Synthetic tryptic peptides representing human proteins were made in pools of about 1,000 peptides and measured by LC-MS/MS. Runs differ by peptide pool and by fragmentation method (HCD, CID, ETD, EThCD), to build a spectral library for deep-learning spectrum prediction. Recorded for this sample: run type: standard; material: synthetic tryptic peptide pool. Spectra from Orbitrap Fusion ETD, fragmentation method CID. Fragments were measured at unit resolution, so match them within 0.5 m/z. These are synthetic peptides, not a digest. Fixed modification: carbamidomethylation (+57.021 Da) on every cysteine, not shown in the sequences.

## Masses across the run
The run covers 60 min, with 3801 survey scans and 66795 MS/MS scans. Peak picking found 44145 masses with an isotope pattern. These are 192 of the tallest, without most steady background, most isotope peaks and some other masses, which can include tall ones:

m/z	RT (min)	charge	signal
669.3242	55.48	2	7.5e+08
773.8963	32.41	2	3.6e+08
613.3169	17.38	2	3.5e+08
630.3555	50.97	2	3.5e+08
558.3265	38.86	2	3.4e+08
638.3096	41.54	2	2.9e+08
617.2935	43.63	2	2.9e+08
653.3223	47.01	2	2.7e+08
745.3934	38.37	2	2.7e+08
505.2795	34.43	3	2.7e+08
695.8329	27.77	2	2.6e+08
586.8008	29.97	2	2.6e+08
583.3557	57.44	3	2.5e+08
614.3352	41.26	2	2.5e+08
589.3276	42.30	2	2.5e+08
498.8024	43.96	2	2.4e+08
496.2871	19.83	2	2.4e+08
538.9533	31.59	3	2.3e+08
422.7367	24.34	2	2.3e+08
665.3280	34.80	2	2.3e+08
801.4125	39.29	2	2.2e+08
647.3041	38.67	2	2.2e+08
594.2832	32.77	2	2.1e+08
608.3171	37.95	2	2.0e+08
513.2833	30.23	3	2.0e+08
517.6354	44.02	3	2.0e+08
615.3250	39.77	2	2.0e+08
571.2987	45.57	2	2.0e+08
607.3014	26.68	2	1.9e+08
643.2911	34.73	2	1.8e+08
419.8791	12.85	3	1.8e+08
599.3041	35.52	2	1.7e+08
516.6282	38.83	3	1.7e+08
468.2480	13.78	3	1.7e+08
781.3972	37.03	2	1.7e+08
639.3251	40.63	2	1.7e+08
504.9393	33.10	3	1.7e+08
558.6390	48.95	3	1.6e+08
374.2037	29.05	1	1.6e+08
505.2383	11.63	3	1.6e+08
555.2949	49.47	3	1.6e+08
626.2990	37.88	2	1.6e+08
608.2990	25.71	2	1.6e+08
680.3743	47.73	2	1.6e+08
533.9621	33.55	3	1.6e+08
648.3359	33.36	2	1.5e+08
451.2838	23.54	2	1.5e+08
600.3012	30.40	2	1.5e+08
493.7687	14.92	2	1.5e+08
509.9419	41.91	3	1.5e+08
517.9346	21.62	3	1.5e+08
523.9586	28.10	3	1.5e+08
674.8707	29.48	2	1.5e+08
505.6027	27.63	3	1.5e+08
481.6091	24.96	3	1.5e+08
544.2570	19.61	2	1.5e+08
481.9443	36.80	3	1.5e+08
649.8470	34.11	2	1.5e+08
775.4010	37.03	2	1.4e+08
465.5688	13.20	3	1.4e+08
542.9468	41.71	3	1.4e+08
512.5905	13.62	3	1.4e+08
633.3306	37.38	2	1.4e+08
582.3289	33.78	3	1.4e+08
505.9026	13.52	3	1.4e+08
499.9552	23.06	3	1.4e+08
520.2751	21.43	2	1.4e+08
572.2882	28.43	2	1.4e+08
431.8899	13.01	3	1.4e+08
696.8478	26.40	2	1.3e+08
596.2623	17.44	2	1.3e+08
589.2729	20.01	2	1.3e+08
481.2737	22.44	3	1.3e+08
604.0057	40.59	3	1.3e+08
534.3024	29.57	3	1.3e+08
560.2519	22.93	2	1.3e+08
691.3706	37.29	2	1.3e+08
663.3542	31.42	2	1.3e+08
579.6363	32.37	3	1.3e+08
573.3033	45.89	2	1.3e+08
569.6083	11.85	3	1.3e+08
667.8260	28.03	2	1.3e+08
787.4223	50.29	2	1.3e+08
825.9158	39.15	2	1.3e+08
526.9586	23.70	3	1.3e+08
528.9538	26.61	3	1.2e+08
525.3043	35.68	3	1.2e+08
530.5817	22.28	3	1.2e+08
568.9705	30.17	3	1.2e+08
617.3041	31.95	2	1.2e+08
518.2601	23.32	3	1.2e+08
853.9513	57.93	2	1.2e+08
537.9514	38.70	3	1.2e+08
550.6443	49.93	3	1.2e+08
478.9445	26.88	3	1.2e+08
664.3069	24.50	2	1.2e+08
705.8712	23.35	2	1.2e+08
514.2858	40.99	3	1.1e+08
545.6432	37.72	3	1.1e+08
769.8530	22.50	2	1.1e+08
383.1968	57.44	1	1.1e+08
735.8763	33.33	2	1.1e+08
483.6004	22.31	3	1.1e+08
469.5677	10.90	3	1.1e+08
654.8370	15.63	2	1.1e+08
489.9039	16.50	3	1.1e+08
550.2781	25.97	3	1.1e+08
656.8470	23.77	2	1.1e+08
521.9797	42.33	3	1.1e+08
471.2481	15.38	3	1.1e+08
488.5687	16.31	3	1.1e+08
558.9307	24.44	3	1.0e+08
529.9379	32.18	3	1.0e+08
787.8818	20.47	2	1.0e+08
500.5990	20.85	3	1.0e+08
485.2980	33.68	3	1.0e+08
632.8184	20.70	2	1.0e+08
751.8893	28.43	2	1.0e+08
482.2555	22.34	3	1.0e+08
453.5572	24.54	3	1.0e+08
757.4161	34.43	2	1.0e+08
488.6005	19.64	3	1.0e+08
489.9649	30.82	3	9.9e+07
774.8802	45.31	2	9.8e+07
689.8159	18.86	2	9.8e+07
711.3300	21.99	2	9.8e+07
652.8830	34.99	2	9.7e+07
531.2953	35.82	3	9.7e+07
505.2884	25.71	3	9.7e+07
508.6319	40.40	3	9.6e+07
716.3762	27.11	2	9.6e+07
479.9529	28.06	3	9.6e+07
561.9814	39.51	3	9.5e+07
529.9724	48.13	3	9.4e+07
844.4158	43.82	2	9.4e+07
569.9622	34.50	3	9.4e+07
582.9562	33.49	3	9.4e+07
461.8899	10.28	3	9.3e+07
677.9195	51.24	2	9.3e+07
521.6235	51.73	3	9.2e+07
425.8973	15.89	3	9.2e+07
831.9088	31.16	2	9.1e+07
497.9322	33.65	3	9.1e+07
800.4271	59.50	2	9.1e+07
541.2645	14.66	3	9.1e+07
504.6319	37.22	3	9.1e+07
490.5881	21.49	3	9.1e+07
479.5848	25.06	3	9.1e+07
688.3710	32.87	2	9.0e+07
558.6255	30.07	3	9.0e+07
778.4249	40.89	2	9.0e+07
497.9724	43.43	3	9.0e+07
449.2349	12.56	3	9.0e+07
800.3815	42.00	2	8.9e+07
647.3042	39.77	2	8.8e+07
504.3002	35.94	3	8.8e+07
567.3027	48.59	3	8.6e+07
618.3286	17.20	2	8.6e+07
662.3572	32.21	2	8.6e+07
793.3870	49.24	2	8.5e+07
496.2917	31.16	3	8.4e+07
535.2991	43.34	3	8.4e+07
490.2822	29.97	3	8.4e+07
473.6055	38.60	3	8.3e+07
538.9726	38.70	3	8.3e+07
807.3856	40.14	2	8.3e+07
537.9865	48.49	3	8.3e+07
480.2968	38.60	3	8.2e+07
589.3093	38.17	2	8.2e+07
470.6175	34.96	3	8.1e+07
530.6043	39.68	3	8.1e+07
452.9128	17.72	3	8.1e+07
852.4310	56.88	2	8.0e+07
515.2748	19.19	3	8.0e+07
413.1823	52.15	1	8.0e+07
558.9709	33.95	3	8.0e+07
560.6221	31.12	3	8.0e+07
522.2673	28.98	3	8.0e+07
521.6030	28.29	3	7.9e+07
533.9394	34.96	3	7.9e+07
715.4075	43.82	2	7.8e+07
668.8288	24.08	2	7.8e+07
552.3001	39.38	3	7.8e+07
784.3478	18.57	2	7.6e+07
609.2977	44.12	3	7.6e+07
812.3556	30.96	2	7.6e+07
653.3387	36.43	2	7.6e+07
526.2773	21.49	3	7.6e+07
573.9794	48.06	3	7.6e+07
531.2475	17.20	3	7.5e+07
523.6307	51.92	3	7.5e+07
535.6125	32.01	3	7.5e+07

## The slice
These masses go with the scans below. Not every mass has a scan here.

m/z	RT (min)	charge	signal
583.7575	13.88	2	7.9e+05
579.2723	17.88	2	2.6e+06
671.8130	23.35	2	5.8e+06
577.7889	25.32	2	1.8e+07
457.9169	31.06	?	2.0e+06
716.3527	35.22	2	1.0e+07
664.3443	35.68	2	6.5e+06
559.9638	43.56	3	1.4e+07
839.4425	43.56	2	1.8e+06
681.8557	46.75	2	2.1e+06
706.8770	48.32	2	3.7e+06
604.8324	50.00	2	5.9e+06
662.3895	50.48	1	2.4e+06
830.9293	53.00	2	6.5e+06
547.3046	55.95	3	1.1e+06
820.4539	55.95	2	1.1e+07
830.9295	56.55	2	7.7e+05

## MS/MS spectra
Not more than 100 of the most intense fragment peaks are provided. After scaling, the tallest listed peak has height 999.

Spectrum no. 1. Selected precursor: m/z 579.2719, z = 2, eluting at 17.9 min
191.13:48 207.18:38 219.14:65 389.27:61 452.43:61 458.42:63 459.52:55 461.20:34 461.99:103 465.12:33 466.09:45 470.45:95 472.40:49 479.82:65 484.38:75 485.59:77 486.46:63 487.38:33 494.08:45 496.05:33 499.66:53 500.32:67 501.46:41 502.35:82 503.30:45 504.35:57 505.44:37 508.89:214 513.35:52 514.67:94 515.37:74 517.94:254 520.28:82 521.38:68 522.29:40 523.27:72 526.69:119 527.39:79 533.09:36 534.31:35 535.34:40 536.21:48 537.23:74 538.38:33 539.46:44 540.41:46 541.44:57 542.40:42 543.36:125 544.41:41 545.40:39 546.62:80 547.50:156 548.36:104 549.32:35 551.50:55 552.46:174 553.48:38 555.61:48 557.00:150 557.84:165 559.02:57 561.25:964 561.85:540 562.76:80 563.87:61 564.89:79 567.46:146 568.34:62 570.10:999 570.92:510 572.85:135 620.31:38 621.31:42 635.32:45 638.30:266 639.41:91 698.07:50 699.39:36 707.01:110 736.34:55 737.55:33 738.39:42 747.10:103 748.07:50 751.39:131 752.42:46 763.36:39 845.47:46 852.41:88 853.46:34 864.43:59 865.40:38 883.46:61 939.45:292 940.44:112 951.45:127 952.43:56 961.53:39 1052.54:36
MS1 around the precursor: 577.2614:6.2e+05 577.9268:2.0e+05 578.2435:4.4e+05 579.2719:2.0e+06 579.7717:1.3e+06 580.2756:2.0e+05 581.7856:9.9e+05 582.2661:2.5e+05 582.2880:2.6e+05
Suggested sequence: SMSTLDKTSTS
Confidence in the match: 0.99
Not ruled out: none in contention
Annotation: 207.18: y2; 523.27: y5; 638.30: y6; 751.39: y7; 852.41: y8; 939.45: y9; 470.45: y9++; 219.14: b2; 520.28: b5; 635.32: b6; 763.36: b7; 864.43: b8; 951.45: b9; 620.31: y6-H2O; 621.31: y6-NH3; 389.27: b4-H2O; 502.35: b5-H2O; 191.13: a2; 570.10: parent-H2O++; 639.41: y6 13C; 752.42: y7 13C; 853.46: y8 13C; 865.40: b8 13C; 940.44: y9 13C; 952.43: b9 13C

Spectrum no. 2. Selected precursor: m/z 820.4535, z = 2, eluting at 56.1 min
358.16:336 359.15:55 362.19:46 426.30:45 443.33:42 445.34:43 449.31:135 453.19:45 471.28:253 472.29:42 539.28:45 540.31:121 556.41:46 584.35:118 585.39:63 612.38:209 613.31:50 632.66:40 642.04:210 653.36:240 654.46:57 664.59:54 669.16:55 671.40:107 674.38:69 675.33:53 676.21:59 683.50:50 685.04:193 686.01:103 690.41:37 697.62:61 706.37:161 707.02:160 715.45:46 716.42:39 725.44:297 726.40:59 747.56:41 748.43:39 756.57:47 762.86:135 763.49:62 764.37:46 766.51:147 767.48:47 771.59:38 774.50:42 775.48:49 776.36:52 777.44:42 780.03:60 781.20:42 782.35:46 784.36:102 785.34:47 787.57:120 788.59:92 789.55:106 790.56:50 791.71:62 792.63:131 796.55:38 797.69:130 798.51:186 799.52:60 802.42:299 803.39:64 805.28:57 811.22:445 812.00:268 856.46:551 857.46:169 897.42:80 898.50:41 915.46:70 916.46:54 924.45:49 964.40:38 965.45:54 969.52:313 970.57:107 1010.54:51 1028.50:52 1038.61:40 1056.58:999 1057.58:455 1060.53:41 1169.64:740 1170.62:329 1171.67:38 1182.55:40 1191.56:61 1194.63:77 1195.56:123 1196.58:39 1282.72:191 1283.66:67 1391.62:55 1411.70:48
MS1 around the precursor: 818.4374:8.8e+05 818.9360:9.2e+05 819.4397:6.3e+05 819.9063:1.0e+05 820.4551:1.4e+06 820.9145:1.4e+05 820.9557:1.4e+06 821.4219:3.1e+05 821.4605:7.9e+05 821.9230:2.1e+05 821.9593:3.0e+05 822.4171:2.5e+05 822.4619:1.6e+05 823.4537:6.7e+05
Suggested sequence: DLEILSIMLYSSKK
Confidence in the match: 0.99
Not ruled out: none in contention
Annotation: 362.19: y3; 449.31: y4; 612.38: y5; 725.44: y6; 856.46: y7; 969.52: y8; 1056.58: y9; 1169.64: y10; 1282.72: y11; 642.04: y11++; 1411.70: y12; 706.37: y12++; 762.86: y13++; 358.16: b3; 471.28: b4; 584.35: b5; 671.40: b6; 784.36: b7; 915.46: b8; 1028.50: b9; 1191.56: b10; 1038.61: y9-H2O; 453.19: b4-H2O; 653.36: b6-H2O; 766.51: b7-H2O; 897.42: b8-H2O; 1010.54: b9-H2O; 443.33: a4; 556.41: a5; 811.22: parent-H2O++; 359.15: b3 13C; 472.29: b4 13C; 613.31: y5 13C; 654.46: b6-H2O 13C; 726.40: y6 13C; 767.48: b7-H2O 13C; 785.34: b7 13C; 857.46: y7 13C; 898.50: b8-H2O 13C; 970.57: y8 13C; 1057.58: y9 13C; 1170.62: y10 13C; 1283.66: y11 13C

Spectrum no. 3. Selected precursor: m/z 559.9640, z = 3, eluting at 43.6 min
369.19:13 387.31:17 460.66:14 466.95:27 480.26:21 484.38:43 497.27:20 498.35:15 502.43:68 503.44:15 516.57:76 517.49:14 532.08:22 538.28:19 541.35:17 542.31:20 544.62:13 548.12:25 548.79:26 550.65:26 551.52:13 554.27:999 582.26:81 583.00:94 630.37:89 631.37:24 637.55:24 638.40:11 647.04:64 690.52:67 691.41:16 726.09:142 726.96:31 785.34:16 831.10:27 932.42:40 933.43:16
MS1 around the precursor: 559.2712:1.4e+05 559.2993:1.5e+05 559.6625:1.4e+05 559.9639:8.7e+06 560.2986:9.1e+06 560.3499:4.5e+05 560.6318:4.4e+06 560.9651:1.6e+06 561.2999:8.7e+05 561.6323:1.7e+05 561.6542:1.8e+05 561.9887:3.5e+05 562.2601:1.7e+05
Suggested sequence: QVASEMRFVQDLVR
Confidence in the match: 0.99
Not ruled out: none in contention
Annotation: 502.43: y4; 630.37: y5; 582.26: y9++; 690.52: y11++; 726.09: y12++; 497.27: b5-H2O; 932.42: b8-NH3; 554.27: parent-H2O+++; 503.44: y4 13C; 631.37: y5 13C; 933.43: b8-NH3 13C

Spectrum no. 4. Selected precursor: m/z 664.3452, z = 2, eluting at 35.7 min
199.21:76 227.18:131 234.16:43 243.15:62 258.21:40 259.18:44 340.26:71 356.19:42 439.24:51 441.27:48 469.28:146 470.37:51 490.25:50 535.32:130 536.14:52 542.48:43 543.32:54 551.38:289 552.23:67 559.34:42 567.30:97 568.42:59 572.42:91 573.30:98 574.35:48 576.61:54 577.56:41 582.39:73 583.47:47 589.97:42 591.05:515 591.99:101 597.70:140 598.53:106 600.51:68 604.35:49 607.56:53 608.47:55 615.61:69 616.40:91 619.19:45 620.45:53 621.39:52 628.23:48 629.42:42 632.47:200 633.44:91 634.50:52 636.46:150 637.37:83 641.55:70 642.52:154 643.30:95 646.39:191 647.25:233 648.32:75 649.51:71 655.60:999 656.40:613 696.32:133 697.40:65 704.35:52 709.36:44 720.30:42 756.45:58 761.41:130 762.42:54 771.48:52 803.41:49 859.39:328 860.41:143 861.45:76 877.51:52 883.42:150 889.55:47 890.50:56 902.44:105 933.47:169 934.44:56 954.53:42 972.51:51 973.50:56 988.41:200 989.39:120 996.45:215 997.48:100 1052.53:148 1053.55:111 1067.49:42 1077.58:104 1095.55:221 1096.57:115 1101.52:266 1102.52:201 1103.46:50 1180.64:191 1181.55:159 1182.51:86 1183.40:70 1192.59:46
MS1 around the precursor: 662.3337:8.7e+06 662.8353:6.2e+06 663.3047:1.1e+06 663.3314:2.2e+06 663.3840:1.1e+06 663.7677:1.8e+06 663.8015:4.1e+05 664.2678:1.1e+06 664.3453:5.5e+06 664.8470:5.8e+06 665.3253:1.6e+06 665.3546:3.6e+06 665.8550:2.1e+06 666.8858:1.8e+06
Suggested sequence: LLLEYEKYQE
Confidence in the match: 0.99
Not ruled out: none in contention
Annotation: 439.24: y3; 567.30: y4; 696.32: y5; 859.39: y6; 988.41: y7; 1101.52: y8; 551.38: y8++; 227.18: b2; 340.26: b3; 469.28: b4; 632.47: b5; 761.41: b6; 889.55: b7; 1052.53: b8; 1180.64: b9; 591.05: b9++; 259.18: y2-NH3; 199.21: a2; 441.27: a4; 604.35: a5; 655.60: parent-H2O++; 470.37: b4 13C; 633.44: b5 13C; 697.40: y5 13C; 762.42: b6 13C; 860.41: y6 13C; 989.39: y7 13C; 1053.55: b8 13C; 1102.52: y8 13C; 1181.55: b9 13C

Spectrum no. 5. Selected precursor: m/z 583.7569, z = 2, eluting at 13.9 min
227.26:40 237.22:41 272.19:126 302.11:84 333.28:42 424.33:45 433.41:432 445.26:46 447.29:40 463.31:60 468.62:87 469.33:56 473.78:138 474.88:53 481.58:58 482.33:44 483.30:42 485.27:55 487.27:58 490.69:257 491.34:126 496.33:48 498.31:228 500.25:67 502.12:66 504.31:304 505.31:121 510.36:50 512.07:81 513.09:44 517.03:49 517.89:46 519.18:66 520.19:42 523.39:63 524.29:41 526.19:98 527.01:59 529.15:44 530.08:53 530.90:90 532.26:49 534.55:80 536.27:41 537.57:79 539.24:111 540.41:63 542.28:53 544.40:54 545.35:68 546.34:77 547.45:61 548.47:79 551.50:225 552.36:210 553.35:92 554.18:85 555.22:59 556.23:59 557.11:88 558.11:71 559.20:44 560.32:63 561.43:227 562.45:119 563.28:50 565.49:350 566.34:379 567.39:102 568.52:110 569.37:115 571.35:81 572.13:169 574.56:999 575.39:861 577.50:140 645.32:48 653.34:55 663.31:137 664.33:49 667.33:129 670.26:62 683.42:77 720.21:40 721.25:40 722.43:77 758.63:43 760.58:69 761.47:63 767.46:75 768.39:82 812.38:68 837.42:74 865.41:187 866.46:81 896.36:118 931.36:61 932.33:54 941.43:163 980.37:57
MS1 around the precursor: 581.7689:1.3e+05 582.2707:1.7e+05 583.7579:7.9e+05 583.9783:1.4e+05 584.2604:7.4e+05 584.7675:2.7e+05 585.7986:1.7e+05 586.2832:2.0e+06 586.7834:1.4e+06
Suggested sequence: ADDPTYGNSAR
Confidence in the match: 0.99
Not ruled out: none in contention
Annotation: 333.28: y3; 447.29: y4; 504.31: y5; 667.33: y6; 768.39: y7; 865.41: y8; 433.41: y8++; 490.69: y9++; 302.11: b3; 500.25: b5; 663.31: b6; 720.21: b7; 487.27: y5-NH3; 645.32: b6-H2O; 574.56: parent-H2O++; 505.31: y5 13C; 664.33: b6 13C; 866.46: y8 13C

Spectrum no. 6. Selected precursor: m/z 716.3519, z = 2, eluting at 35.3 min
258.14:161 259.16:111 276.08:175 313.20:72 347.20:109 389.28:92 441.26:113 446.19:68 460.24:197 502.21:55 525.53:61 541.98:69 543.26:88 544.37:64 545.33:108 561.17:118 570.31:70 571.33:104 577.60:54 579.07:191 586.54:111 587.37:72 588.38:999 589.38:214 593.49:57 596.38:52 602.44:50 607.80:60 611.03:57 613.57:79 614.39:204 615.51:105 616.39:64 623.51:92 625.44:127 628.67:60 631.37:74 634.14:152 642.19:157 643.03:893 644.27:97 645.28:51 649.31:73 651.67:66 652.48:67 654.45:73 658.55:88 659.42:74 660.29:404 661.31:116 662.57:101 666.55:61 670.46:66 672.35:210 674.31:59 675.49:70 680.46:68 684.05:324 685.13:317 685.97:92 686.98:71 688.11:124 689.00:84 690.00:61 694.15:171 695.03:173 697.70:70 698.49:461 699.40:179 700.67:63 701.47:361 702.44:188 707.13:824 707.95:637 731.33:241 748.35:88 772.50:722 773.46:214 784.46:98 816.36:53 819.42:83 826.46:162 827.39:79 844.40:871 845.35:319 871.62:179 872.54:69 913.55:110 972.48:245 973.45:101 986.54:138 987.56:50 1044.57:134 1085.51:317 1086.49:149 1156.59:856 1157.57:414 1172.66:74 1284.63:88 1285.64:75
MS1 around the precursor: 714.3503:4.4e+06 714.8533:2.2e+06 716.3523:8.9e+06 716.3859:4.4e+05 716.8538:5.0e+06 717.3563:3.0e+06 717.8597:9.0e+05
Suggested sequence: DSDQDVALKLAQE
Confidence in the match: 0.99
Not ruled out: none in contention
Annotation: 276.08: y2; 347.20: y3; 460.24: y4; 588.38: y5; 701.47: y6; 772.50: y7; 871.62: y8; 986.54: y9; 446.19: b4; 561.17: b5; 660.29: b6; 731.33: b7; 844.40: b8; 972.48: b9; 1085.51: b10; 1156.59: b11; 1284.63: b12; 643.03: b12++; 258.14: y2-H2O; 570.31: y5-H2O; 571.33: y5-NH3; 642.19: b6-H2O; 826.46: b8-H2O; 816.36: a8; 543.26: b5-H2O or b10++; 707.13: parent-H2O++; 589.38: y5 13C; 661.31: b6 13C; 702.44: y6 13C; 773.46: y7 13C; 845.35: b8 13C; 872.54: y8 13C; 973.45: b9 13C; 987.56: y9 13C; 1086.49: b10 13C; 1157.57: b11 13C; 1285.64: b12 13C

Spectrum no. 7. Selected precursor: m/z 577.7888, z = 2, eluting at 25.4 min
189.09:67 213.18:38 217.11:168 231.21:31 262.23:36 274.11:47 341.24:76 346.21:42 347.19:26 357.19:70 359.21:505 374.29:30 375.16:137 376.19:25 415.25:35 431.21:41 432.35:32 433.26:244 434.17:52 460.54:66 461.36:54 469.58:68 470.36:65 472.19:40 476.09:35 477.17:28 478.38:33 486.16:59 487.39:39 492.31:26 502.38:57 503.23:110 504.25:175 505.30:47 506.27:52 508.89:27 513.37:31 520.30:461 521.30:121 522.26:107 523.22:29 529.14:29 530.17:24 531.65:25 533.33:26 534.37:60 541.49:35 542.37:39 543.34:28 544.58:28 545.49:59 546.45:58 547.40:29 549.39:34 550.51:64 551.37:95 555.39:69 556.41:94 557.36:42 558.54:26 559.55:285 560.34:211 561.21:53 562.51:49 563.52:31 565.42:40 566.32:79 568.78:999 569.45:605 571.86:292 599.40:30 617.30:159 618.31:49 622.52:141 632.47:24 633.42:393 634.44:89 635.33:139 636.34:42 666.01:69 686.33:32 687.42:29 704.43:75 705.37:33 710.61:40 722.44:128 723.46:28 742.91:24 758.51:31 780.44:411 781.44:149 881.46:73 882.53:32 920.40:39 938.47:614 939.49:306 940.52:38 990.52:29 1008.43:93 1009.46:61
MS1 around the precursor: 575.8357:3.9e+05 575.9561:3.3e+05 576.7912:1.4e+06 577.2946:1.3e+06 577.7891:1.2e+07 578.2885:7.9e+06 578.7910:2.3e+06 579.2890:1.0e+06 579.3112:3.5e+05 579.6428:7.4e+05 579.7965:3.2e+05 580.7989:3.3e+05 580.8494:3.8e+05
Suggested sequence: SEGTFLSSAQK
Confidence in the match: 0.99
Not ruled out: none in contention
Annotation: 346.21: y3; 433.26: y4; 520.30: y5; 633.42: y6; 780.44: y7; 881.46: y8; 938.47: y9; 217.11: b2; 274.11: b3; 375.16: b4; 522.26: b5; 635.33: b6; 722.44: b7; 1008.43: b10; 415.25: y4-H2O; 502.38: y5-H2O; 503.23: y5-NH3; 357.19: b4-H2O; 504.25: b5-H2O; 617.30: b6-H2O; 704.43: b7-H2O; 990.52: b10-H2O; 189.09: a2; 568.78: parent-H2O++; 376.19: b4 13C; 434.17: y4 13C; 505.30: b5-H2O 13C; 521.30: y5 13C; 523.22: b5 13C; 618.31: b6-H2O 13C; 634.44: y6 13C; 636.34: b6 13C; 705.37: b7-H2O 13C; 723.46: b7 13C; 781.44: y7 13C; 882.53: y8 13C; 939.49: y9 13C; 1009.46: b10 13C

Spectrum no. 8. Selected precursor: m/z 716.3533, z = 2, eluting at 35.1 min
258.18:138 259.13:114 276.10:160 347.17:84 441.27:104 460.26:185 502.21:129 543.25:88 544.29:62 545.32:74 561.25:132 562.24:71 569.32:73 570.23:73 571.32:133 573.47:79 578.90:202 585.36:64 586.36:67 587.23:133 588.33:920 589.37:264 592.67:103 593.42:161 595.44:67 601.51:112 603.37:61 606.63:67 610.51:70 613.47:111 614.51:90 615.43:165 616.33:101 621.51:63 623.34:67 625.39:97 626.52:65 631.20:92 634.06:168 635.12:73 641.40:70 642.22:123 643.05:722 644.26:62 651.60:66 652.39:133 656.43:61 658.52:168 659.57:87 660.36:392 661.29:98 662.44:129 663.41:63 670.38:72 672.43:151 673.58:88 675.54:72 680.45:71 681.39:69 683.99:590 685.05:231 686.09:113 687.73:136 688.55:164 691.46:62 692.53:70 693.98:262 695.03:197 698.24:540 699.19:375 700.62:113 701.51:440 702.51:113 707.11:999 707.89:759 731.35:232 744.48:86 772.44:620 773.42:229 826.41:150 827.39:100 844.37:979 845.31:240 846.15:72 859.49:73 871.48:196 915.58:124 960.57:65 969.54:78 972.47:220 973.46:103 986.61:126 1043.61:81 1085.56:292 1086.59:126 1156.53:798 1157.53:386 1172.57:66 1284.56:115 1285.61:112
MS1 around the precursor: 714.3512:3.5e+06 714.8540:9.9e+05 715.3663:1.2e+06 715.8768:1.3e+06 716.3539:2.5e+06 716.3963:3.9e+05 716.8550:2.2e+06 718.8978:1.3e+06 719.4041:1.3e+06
The same precursor as scan 6 and at about the same time. Recurring here: that scan's y2, y3, y4, y5, y6, y7, y8 and y9.
Suggested sequence: DSDQDVALKLAQE
Confidence in the match: 0.99
Not ruled out: none in contention
Annotation: 276.10: y2; 347.17: y3; 460.26: y4; 588.33: y5; 701.51: y6; 772.44: y7; 871.48: y8; 986.61: y9; 615.43: y11++; 561.25: b5; 660.36: b6; 731.35: b7; 844.37: b8; 972.47: b9; 1085.56: b10; 1156.53: b11; 1284.56: b12; 643.05: b12++; 571.32: y5-NH3; 969.54: y9-NH3; 642.22: b6-H2O; 826.41: b8-H2O; 543.25: b5-H2O or b10++; 707.11: parent-H2O++; 589.37: y5 13C; 661.29: b6 13C; 702.51: y6 13C; 773.42: y7 13C; 845.31: b8 13C; 973.46: b9 13C; 1086.59: b10 13C; 1157.53: b11 13C; 1285.61: b12 13C

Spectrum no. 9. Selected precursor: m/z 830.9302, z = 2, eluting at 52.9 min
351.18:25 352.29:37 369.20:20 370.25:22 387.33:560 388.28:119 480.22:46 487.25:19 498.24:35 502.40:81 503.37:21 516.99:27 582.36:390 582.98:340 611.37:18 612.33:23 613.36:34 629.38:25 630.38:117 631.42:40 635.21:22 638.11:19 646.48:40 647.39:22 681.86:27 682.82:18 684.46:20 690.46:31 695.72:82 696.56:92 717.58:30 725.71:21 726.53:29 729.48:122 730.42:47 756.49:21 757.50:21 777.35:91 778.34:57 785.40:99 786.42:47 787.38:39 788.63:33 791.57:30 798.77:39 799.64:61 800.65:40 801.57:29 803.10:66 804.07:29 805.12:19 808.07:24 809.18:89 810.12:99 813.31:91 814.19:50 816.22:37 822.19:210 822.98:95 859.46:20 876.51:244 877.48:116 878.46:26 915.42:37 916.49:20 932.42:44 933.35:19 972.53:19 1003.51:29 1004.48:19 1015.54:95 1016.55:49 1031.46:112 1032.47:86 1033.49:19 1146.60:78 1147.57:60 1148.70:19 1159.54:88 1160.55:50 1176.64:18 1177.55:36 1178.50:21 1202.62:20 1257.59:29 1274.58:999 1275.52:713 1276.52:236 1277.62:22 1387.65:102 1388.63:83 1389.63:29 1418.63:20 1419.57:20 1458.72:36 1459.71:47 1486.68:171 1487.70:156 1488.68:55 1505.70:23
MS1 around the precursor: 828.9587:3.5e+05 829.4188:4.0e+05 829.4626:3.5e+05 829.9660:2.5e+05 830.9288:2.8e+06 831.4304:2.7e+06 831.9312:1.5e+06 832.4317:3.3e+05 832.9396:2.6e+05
Against scan 3, the neutral mass is about 17.02 Da lighter. The peaks in common include that scan's y4, y5, y9++ and y11++.
Suggested sequence: (pyro)-QVASEMRFVQDLVR
Confidence in the match: 0.99
Not ruled out: none in contention
Annotation: 387.33: y3; 502.40: y4; 630.38: y5; 729.48: y6; 876.51: y7; 582.36: y9++; 690.46: y11++; 498.24: b5; 785.40: b7; 932.42: b8; 1031.46: b9; 1159.54: b10; 1274.58: b11; 1387.65: b12; 1486.68: b13; 370.25: y3-NH3; 613.36: y5-NH3; 1015.54: y8-NH3; 1146.60: y9-NH3; 351.18: b4-H2O; 352.29: b4-NH3; 480.22: b5-H2O; 915.42: b8-NH3; 1257.59: b11-NH3; 1003.51: a9; 1458.72: a13; 822.19: parent-H2O++; 388.28: y3 13C; 503.37: y4 13C; 631.42: y5 13C; 730.42: y6 13C; 786.42: b7 13C; 877.48: y7 13C; 916.49: b8-NH3 13C; 933.35: b8 13C; 1016.55: y8-NH3 13C; 1032.47: b9 13C; 1147.57: y9-NH3 13C; 1160.55: b10 13C; 1275.52: b11 13C; 1388.63: b12 13C; 1487.70: b13 13C

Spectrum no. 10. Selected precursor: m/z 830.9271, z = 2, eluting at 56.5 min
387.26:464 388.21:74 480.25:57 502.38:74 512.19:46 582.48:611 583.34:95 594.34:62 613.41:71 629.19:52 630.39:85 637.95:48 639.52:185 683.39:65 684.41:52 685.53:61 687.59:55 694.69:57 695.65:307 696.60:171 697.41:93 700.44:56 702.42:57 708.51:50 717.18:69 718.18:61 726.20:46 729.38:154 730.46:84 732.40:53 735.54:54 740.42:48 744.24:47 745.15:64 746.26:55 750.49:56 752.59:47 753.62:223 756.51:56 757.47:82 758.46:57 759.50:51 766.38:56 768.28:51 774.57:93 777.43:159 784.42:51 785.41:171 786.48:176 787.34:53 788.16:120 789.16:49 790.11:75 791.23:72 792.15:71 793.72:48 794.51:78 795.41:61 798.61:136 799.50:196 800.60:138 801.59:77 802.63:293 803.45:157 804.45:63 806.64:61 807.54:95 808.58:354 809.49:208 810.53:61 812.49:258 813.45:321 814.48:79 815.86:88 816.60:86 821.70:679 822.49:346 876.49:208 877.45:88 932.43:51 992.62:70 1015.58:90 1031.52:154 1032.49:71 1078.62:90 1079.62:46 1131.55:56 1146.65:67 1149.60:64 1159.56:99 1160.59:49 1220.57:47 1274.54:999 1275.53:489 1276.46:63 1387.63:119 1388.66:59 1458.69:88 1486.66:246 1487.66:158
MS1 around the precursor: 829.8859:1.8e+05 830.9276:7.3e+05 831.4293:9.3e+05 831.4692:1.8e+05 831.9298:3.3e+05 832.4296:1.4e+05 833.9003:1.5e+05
The same precursor as scan 9, but 4 min later. Shared peaks include scan 9's b12, b13, y3, y4, y5, y6, y7 and y9++.
Suggested sequence: (pyro)-QVASEMRFVQDLVR
Confidence in the match: 0.99
Not ruled out: none in contention
Annotation: 387.26: y3; 502.38: y4; 630.39: y5; 729.38: y6; 876.49: y7; 582.48: y9++; 629.19: b6; 785.41: b7; 932.43: b8; 1031.52: b9; 1159.56: b10; 1274.54: b11; 1387.63: b12; 1486.66: b13; 613.41: y5-NH3; 1015.58: y8-NH3; 1146.65: y9-NH3; 480.25: b5-H2O; 768.28: b7-NH3; 1131.55: a10; 1458.69: a13; 821.70: parent-H2O++; 388.21: y3 13C; 730.46: y6 13C; 877.45: y7 13C; 1160.59: b10 13C; 1275.53: b11 13C; 1388.66: b12 13C; 1487.66: b13 13C

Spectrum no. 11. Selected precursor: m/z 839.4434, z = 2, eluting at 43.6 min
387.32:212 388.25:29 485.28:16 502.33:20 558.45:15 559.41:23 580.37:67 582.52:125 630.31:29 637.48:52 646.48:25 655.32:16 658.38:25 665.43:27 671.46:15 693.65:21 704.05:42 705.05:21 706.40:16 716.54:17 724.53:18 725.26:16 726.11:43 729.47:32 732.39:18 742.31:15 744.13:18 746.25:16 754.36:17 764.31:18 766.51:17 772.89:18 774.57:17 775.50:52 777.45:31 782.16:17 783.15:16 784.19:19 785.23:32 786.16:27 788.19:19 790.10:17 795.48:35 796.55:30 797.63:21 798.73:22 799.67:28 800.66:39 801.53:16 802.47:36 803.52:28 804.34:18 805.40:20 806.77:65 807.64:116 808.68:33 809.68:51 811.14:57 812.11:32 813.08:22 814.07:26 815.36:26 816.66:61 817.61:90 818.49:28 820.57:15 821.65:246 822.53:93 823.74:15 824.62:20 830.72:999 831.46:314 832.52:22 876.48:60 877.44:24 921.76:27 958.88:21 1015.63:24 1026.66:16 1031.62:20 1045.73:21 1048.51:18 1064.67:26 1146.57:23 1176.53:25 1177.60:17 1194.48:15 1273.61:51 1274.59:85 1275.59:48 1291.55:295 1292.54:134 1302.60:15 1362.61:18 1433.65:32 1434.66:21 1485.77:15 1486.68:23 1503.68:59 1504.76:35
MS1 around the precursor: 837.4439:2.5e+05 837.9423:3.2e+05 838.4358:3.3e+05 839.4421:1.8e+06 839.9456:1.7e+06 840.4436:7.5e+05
Relative to scan 9, the neutral mass is about 17.03 Da heavier. The peaks in common include scan 9's y3, y5, y6, y7 and y9++. Moved by the same mass: that scan's b7 to 802.47, b9 to 1048.51, b10 to 1176.53, b11 to 1291.55, b13 to 1503.68.
Suggested sequence: QVASEMRFVQDLVR
Confidence in the match: 0.99
Not ruled out: none in contention
Annotation: 387.32: y3; 630.31: y5; 729.47: y6; 876.48: y7; 582.52: y9++; 775.50: y13++; 802.47: b7; 1048.51: b9; 1176.53: b10; 1291.55: b11; 1503.68: b13; 1146.57: y9-NH3; 1433.65: y12-NH3; 785.23: b7-NH3; 1273.61: b11-H2O; 1486.68: b13-NH3; 1274.59: b11-NH3 or y10-H2O; 830.72: parent-H2O++; 388.25: y3 13C; 877.44: y7 13C; 1177.60: b10 13C; 1434.66: y12-NH3 13C; 1504.76: b13 13C

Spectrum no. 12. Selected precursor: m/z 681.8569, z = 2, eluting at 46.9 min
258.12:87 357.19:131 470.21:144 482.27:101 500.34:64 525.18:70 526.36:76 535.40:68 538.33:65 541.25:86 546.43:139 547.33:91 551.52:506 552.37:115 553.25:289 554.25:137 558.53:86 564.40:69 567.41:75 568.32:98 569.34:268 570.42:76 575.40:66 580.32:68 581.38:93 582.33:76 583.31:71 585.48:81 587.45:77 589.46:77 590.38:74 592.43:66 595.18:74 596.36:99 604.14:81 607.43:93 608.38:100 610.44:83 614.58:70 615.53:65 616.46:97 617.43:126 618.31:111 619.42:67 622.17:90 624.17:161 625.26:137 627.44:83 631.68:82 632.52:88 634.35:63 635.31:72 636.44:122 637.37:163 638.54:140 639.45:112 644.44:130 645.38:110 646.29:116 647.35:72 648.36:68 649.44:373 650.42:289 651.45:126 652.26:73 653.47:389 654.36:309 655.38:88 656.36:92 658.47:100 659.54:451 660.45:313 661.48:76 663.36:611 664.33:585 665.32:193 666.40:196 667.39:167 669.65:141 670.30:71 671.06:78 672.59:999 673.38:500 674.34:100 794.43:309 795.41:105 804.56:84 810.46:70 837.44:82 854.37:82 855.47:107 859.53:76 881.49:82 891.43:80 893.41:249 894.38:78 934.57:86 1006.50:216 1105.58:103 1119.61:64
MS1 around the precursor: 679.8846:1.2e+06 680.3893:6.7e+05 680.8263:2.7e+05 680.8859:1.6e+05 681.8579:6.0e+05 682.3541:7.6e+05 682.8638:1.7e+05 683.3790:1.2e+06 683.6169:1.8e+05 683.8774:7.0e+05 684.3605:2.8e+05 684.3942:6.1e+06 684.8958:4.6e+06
Suggested sequence: PCVLVLGAAFCR
Confidence in the match: 0.99
Not ruled out: none in contention
Annotation: 482.27: y3; 553.25: y4; 624.17: y5; 794.43: y7; 893.41: y8; 1006.50: y9; 1105.58: y10; 258.12: b2; 357.19: b3; 470.21: b4; 569.34: b5; 810.46: b8; 881.49: b9; 541.25: a5; 672.59: parent-H2O++; 554.25: y4 13C; 570.42: b5 13C; 795.41: y7 13C; 894.38: y8 13C

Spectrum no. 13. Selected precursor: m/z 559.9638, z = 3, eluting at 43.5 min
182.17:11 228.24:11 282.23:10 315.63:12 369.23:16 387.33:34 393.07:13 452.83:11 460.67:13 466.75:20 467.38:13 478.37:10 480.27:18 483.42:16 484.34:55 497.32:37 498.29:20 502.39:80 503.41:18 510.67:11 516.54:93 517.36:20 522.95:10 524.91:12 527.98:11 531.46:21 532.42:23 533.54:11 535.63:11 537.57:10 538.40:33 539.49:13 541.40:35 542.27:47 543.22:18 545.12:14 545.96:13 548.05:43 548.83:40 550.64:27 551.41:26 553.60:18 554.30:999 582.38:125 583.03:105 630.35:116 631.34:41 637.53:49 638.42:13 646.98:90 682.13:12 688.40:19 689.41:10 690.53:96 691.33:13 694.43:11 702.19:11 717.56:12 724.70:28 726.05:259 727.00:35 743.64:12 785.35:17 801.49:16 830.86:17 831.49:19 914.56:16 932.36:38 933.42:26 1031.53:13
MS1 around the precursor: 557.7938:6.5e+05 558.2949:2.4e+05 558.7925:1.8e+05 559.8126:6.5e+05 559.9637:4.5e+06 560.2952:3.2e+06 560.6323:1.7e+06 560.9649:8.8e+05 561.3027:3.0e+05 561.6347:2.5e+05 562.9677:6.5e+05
Same precursor as scan 3 and at about the same time. Recurring here: scan 3's y4, y5, y9++, y11++ and y12++.
Suggested sequence: QVASEMRFVQDLVR
Confidence in the match: 0.99
Not ruled out: none in contention
Annotation: 387.33: y3; 502.39: y4; 630.35: y5; 582.38: y9++; 690.53: y11++; 726.05: y12++; 497.32: b5-H2O; 637.53: b11-H2O++; 554.30: parent-H2O+++; 503.41: y4 13C; 631.34: y5 13C

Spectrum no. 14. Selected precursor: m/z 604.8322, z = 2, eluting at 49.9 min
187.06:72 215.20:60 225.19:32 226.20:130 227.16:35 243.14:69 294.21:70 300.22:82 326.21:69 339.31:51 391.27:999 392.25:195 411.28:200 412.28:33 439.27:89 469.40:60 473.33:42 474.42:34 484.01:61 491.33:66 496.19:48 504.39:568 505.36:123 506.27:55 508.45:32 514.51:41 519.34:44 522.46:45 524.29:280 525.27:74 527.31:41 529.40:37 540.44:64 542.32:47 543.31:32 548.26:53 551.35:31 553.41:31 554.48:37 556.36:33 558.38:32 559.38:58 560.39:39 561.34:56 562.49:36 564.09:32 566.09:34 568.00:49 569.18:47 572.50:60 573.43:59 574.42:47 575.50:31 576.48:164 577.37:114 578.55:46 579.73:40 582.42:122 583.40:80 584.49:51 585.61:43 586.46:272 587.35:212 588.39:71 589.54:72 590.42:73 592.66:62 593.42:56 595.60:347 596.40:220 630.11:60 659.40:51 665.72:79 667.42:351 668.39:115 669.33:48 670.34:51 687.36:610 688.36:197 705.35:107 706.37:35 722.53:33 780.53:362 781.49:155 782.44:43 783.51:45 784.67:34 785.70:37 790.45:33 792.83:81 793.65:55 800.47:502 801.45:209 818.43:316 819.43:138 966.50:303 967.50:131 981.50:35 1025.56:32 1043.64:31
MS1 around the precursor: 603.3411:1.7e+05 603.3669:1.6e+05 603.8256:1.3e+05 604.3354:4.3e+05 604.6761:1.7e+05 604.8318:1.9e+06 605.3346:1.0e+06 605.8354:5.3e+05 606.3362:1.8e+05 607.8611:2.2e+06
Suggested sequence: EIGELYLPKF
Confidence in the match: 0.99
Not ruled out: none in contention
Annotation: 294.21: y2; 391.27: y3; 504.39: y4; 667.42: y5; 780.53: y6; 966.50: y8; 243.14: b2; 300.22: b3; 542.32: b5; 705.35: b6; 818.43: b7; 1043.64: b9; 225.19: b2-H2O; 411.28: b4-H2O; 524.29: b5-H2O; 687.36: b6-H2O; 800.47: b7-H2O; 1025.56: b9-H2O; 215.20: a2; 595.60: parent-H2O++; 392.25: y3 13C; 412.28: b4-H2O 13C; 505.36: y4 13C; 525.27: b5-H2O 13C; 668.39: y5 13C; 688.36: b6-H2O 13C; 706.37: b6 13C; 781.49: y6 13C; 801.45: b7-H2O 13C; 819.43: b7 13C; 967.50: y8 13C

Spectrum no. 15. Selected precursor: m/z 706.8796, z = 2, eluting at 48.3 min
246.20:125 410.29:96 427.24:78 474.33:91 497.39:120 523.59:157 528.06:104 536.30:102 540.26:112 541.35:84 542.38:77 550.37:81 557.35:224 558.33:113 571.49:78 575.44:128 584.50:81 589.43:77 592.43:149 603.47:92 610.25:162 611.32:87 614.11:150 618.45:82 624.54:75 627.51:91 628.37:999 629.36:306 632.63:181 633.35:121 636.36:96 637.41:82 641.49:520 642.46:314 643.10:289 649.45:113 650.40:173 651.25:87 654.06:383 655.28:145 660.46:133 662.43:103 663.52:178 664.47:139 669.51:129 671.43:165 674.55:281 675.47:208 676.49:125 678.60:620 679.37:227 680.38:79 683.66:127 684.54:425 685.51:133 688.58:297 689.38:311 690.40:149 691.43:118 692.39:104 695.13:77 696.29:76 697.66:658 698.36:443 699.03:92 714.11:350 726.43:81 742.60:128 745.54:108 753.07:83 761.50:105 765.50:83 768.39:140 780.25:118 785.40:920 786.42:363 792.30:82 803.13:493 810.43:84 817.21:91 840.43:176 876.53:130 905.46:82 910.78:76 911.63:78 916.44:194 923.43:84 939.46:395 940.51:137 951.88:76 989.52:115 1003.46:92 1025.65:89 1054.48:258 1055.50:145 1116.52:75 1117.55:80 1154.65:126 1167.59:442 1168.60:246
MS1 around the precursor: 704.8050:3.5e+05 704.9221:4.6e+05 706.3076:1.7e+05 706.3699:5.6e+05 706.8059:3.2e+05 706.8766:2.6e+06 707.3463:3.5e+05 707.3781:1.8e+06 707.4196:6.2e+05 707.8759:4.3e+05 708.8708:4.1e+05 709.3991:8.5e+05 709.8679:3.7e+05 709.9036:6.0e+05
Suggested sequence: APKISMPDVDLNL
Confidence in the match: 0.99
Not ruled out: none in contention
Annotation: 246.20: y2; 474.33: y4; 785.40: y7; 916.44: y8; 1003.46: y9; 1116.52: y10; 410.29: b4; 497.39: b5; 628.37: b6; 840.43: b8; 939.46: b9; 1054.48: b10; 1167.59: b11; 641.49: b12++; 768.39: y7-NH3; 911.63: a9; 697.66: parent-H2O++; 629.36: b6 13C; 786.42: y7 13C; 940.51: b9 13C; 1055.50: b10 13C; 1168.60: b11 13C

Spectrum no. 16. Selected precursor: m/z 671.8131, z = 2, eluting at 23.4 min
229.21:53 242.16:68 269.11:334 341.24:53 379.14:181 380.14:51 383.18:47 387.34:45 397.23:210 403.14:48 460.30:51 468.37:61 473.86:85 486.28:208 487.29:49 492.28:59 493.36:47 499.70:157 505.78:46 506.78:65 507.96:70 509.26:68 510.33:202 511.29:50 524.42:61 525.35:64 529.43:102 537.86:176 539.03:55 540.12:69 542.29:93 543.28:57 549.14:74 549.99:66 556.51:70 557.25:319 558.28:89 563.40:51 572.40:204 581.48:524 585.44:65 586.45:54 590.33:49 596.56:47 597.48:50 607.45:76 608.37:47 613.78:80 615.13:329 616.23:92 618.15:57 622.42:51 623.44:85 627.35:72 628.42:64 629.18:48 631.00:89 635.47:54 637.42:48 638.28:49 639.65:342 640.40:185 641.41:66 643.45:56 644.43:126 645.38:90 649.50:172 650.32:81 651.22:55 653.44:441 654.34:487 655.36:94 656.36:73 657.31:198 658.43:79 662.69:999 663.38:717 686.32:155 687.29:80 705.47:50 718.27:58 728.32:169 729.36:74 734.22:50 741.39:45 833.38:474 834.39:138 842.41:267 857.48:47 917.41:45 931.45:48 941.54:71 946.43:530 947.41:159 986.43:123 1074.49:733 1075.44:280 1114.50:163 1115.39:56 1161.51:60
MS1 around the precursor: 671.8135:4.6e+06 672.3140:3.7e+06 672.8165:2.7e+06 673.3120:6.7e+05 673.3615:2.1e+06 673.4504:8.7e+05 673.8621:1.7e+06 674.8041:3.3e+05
Suggested sequence: VEKEEAM(ox)IQSY
Confidence in the match: 0.99
Not ruled out: none in contention
Annotation: 269.11: y2; 397.23: y3; 510.33: y4; 657.31: y5; 728.32: y6; 986.43: y8; 1114.50: y9; 229.21: b2; 486.28: b4; 686.32: b6; 833.38: b7; 946.43: b8; 473.86: b8++; 1074.49: b9; 537.86: b9++; 1161.51: b10; 581.48: b10++; 379.14: y3-H2O; 492.28: y4-H2O; 662.69: parent-H2O++; 487.29: b4 13C; 511.29: y4 13C; 687.29: b6 13C; 729.36: y6 13C; 834.39: b7 13C; 947.41: b8 13C; 1075.44: b9 13C; 1115.39: y9 13C

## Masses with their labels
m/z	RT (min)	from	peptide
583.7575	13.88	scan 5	ADDPTYGNSAR
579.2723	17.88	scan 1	SMSTLDKTSTS
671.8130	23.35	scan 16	VEKEEAM(ox)IQSY
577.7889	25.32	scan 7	SEGTFLSSAQK
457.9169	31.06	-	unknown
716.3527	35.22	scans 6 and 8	DSDQDVALKLAQE
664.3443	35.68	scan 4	LLLEYEKYQE
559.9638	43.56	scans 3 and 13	QVASEMRFVQDLVR
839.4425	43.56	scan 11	QVASEMRFVQDLVR
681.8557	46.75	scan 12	PCVLVLGAAFCR
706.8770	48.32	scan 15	APKISMPDVDLNL
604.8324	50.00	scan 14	EIGELYLPKF
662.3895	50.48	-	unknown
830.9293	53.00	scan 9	(pyro)-QVASEMRFVQDLVR
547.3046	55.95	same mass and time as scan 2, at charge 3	DLEILSIMLYSSKK
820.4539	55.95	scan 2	DLEILSIMLYSSKK
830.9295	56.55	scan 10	(pyro)-QVASEMRFVQDLVR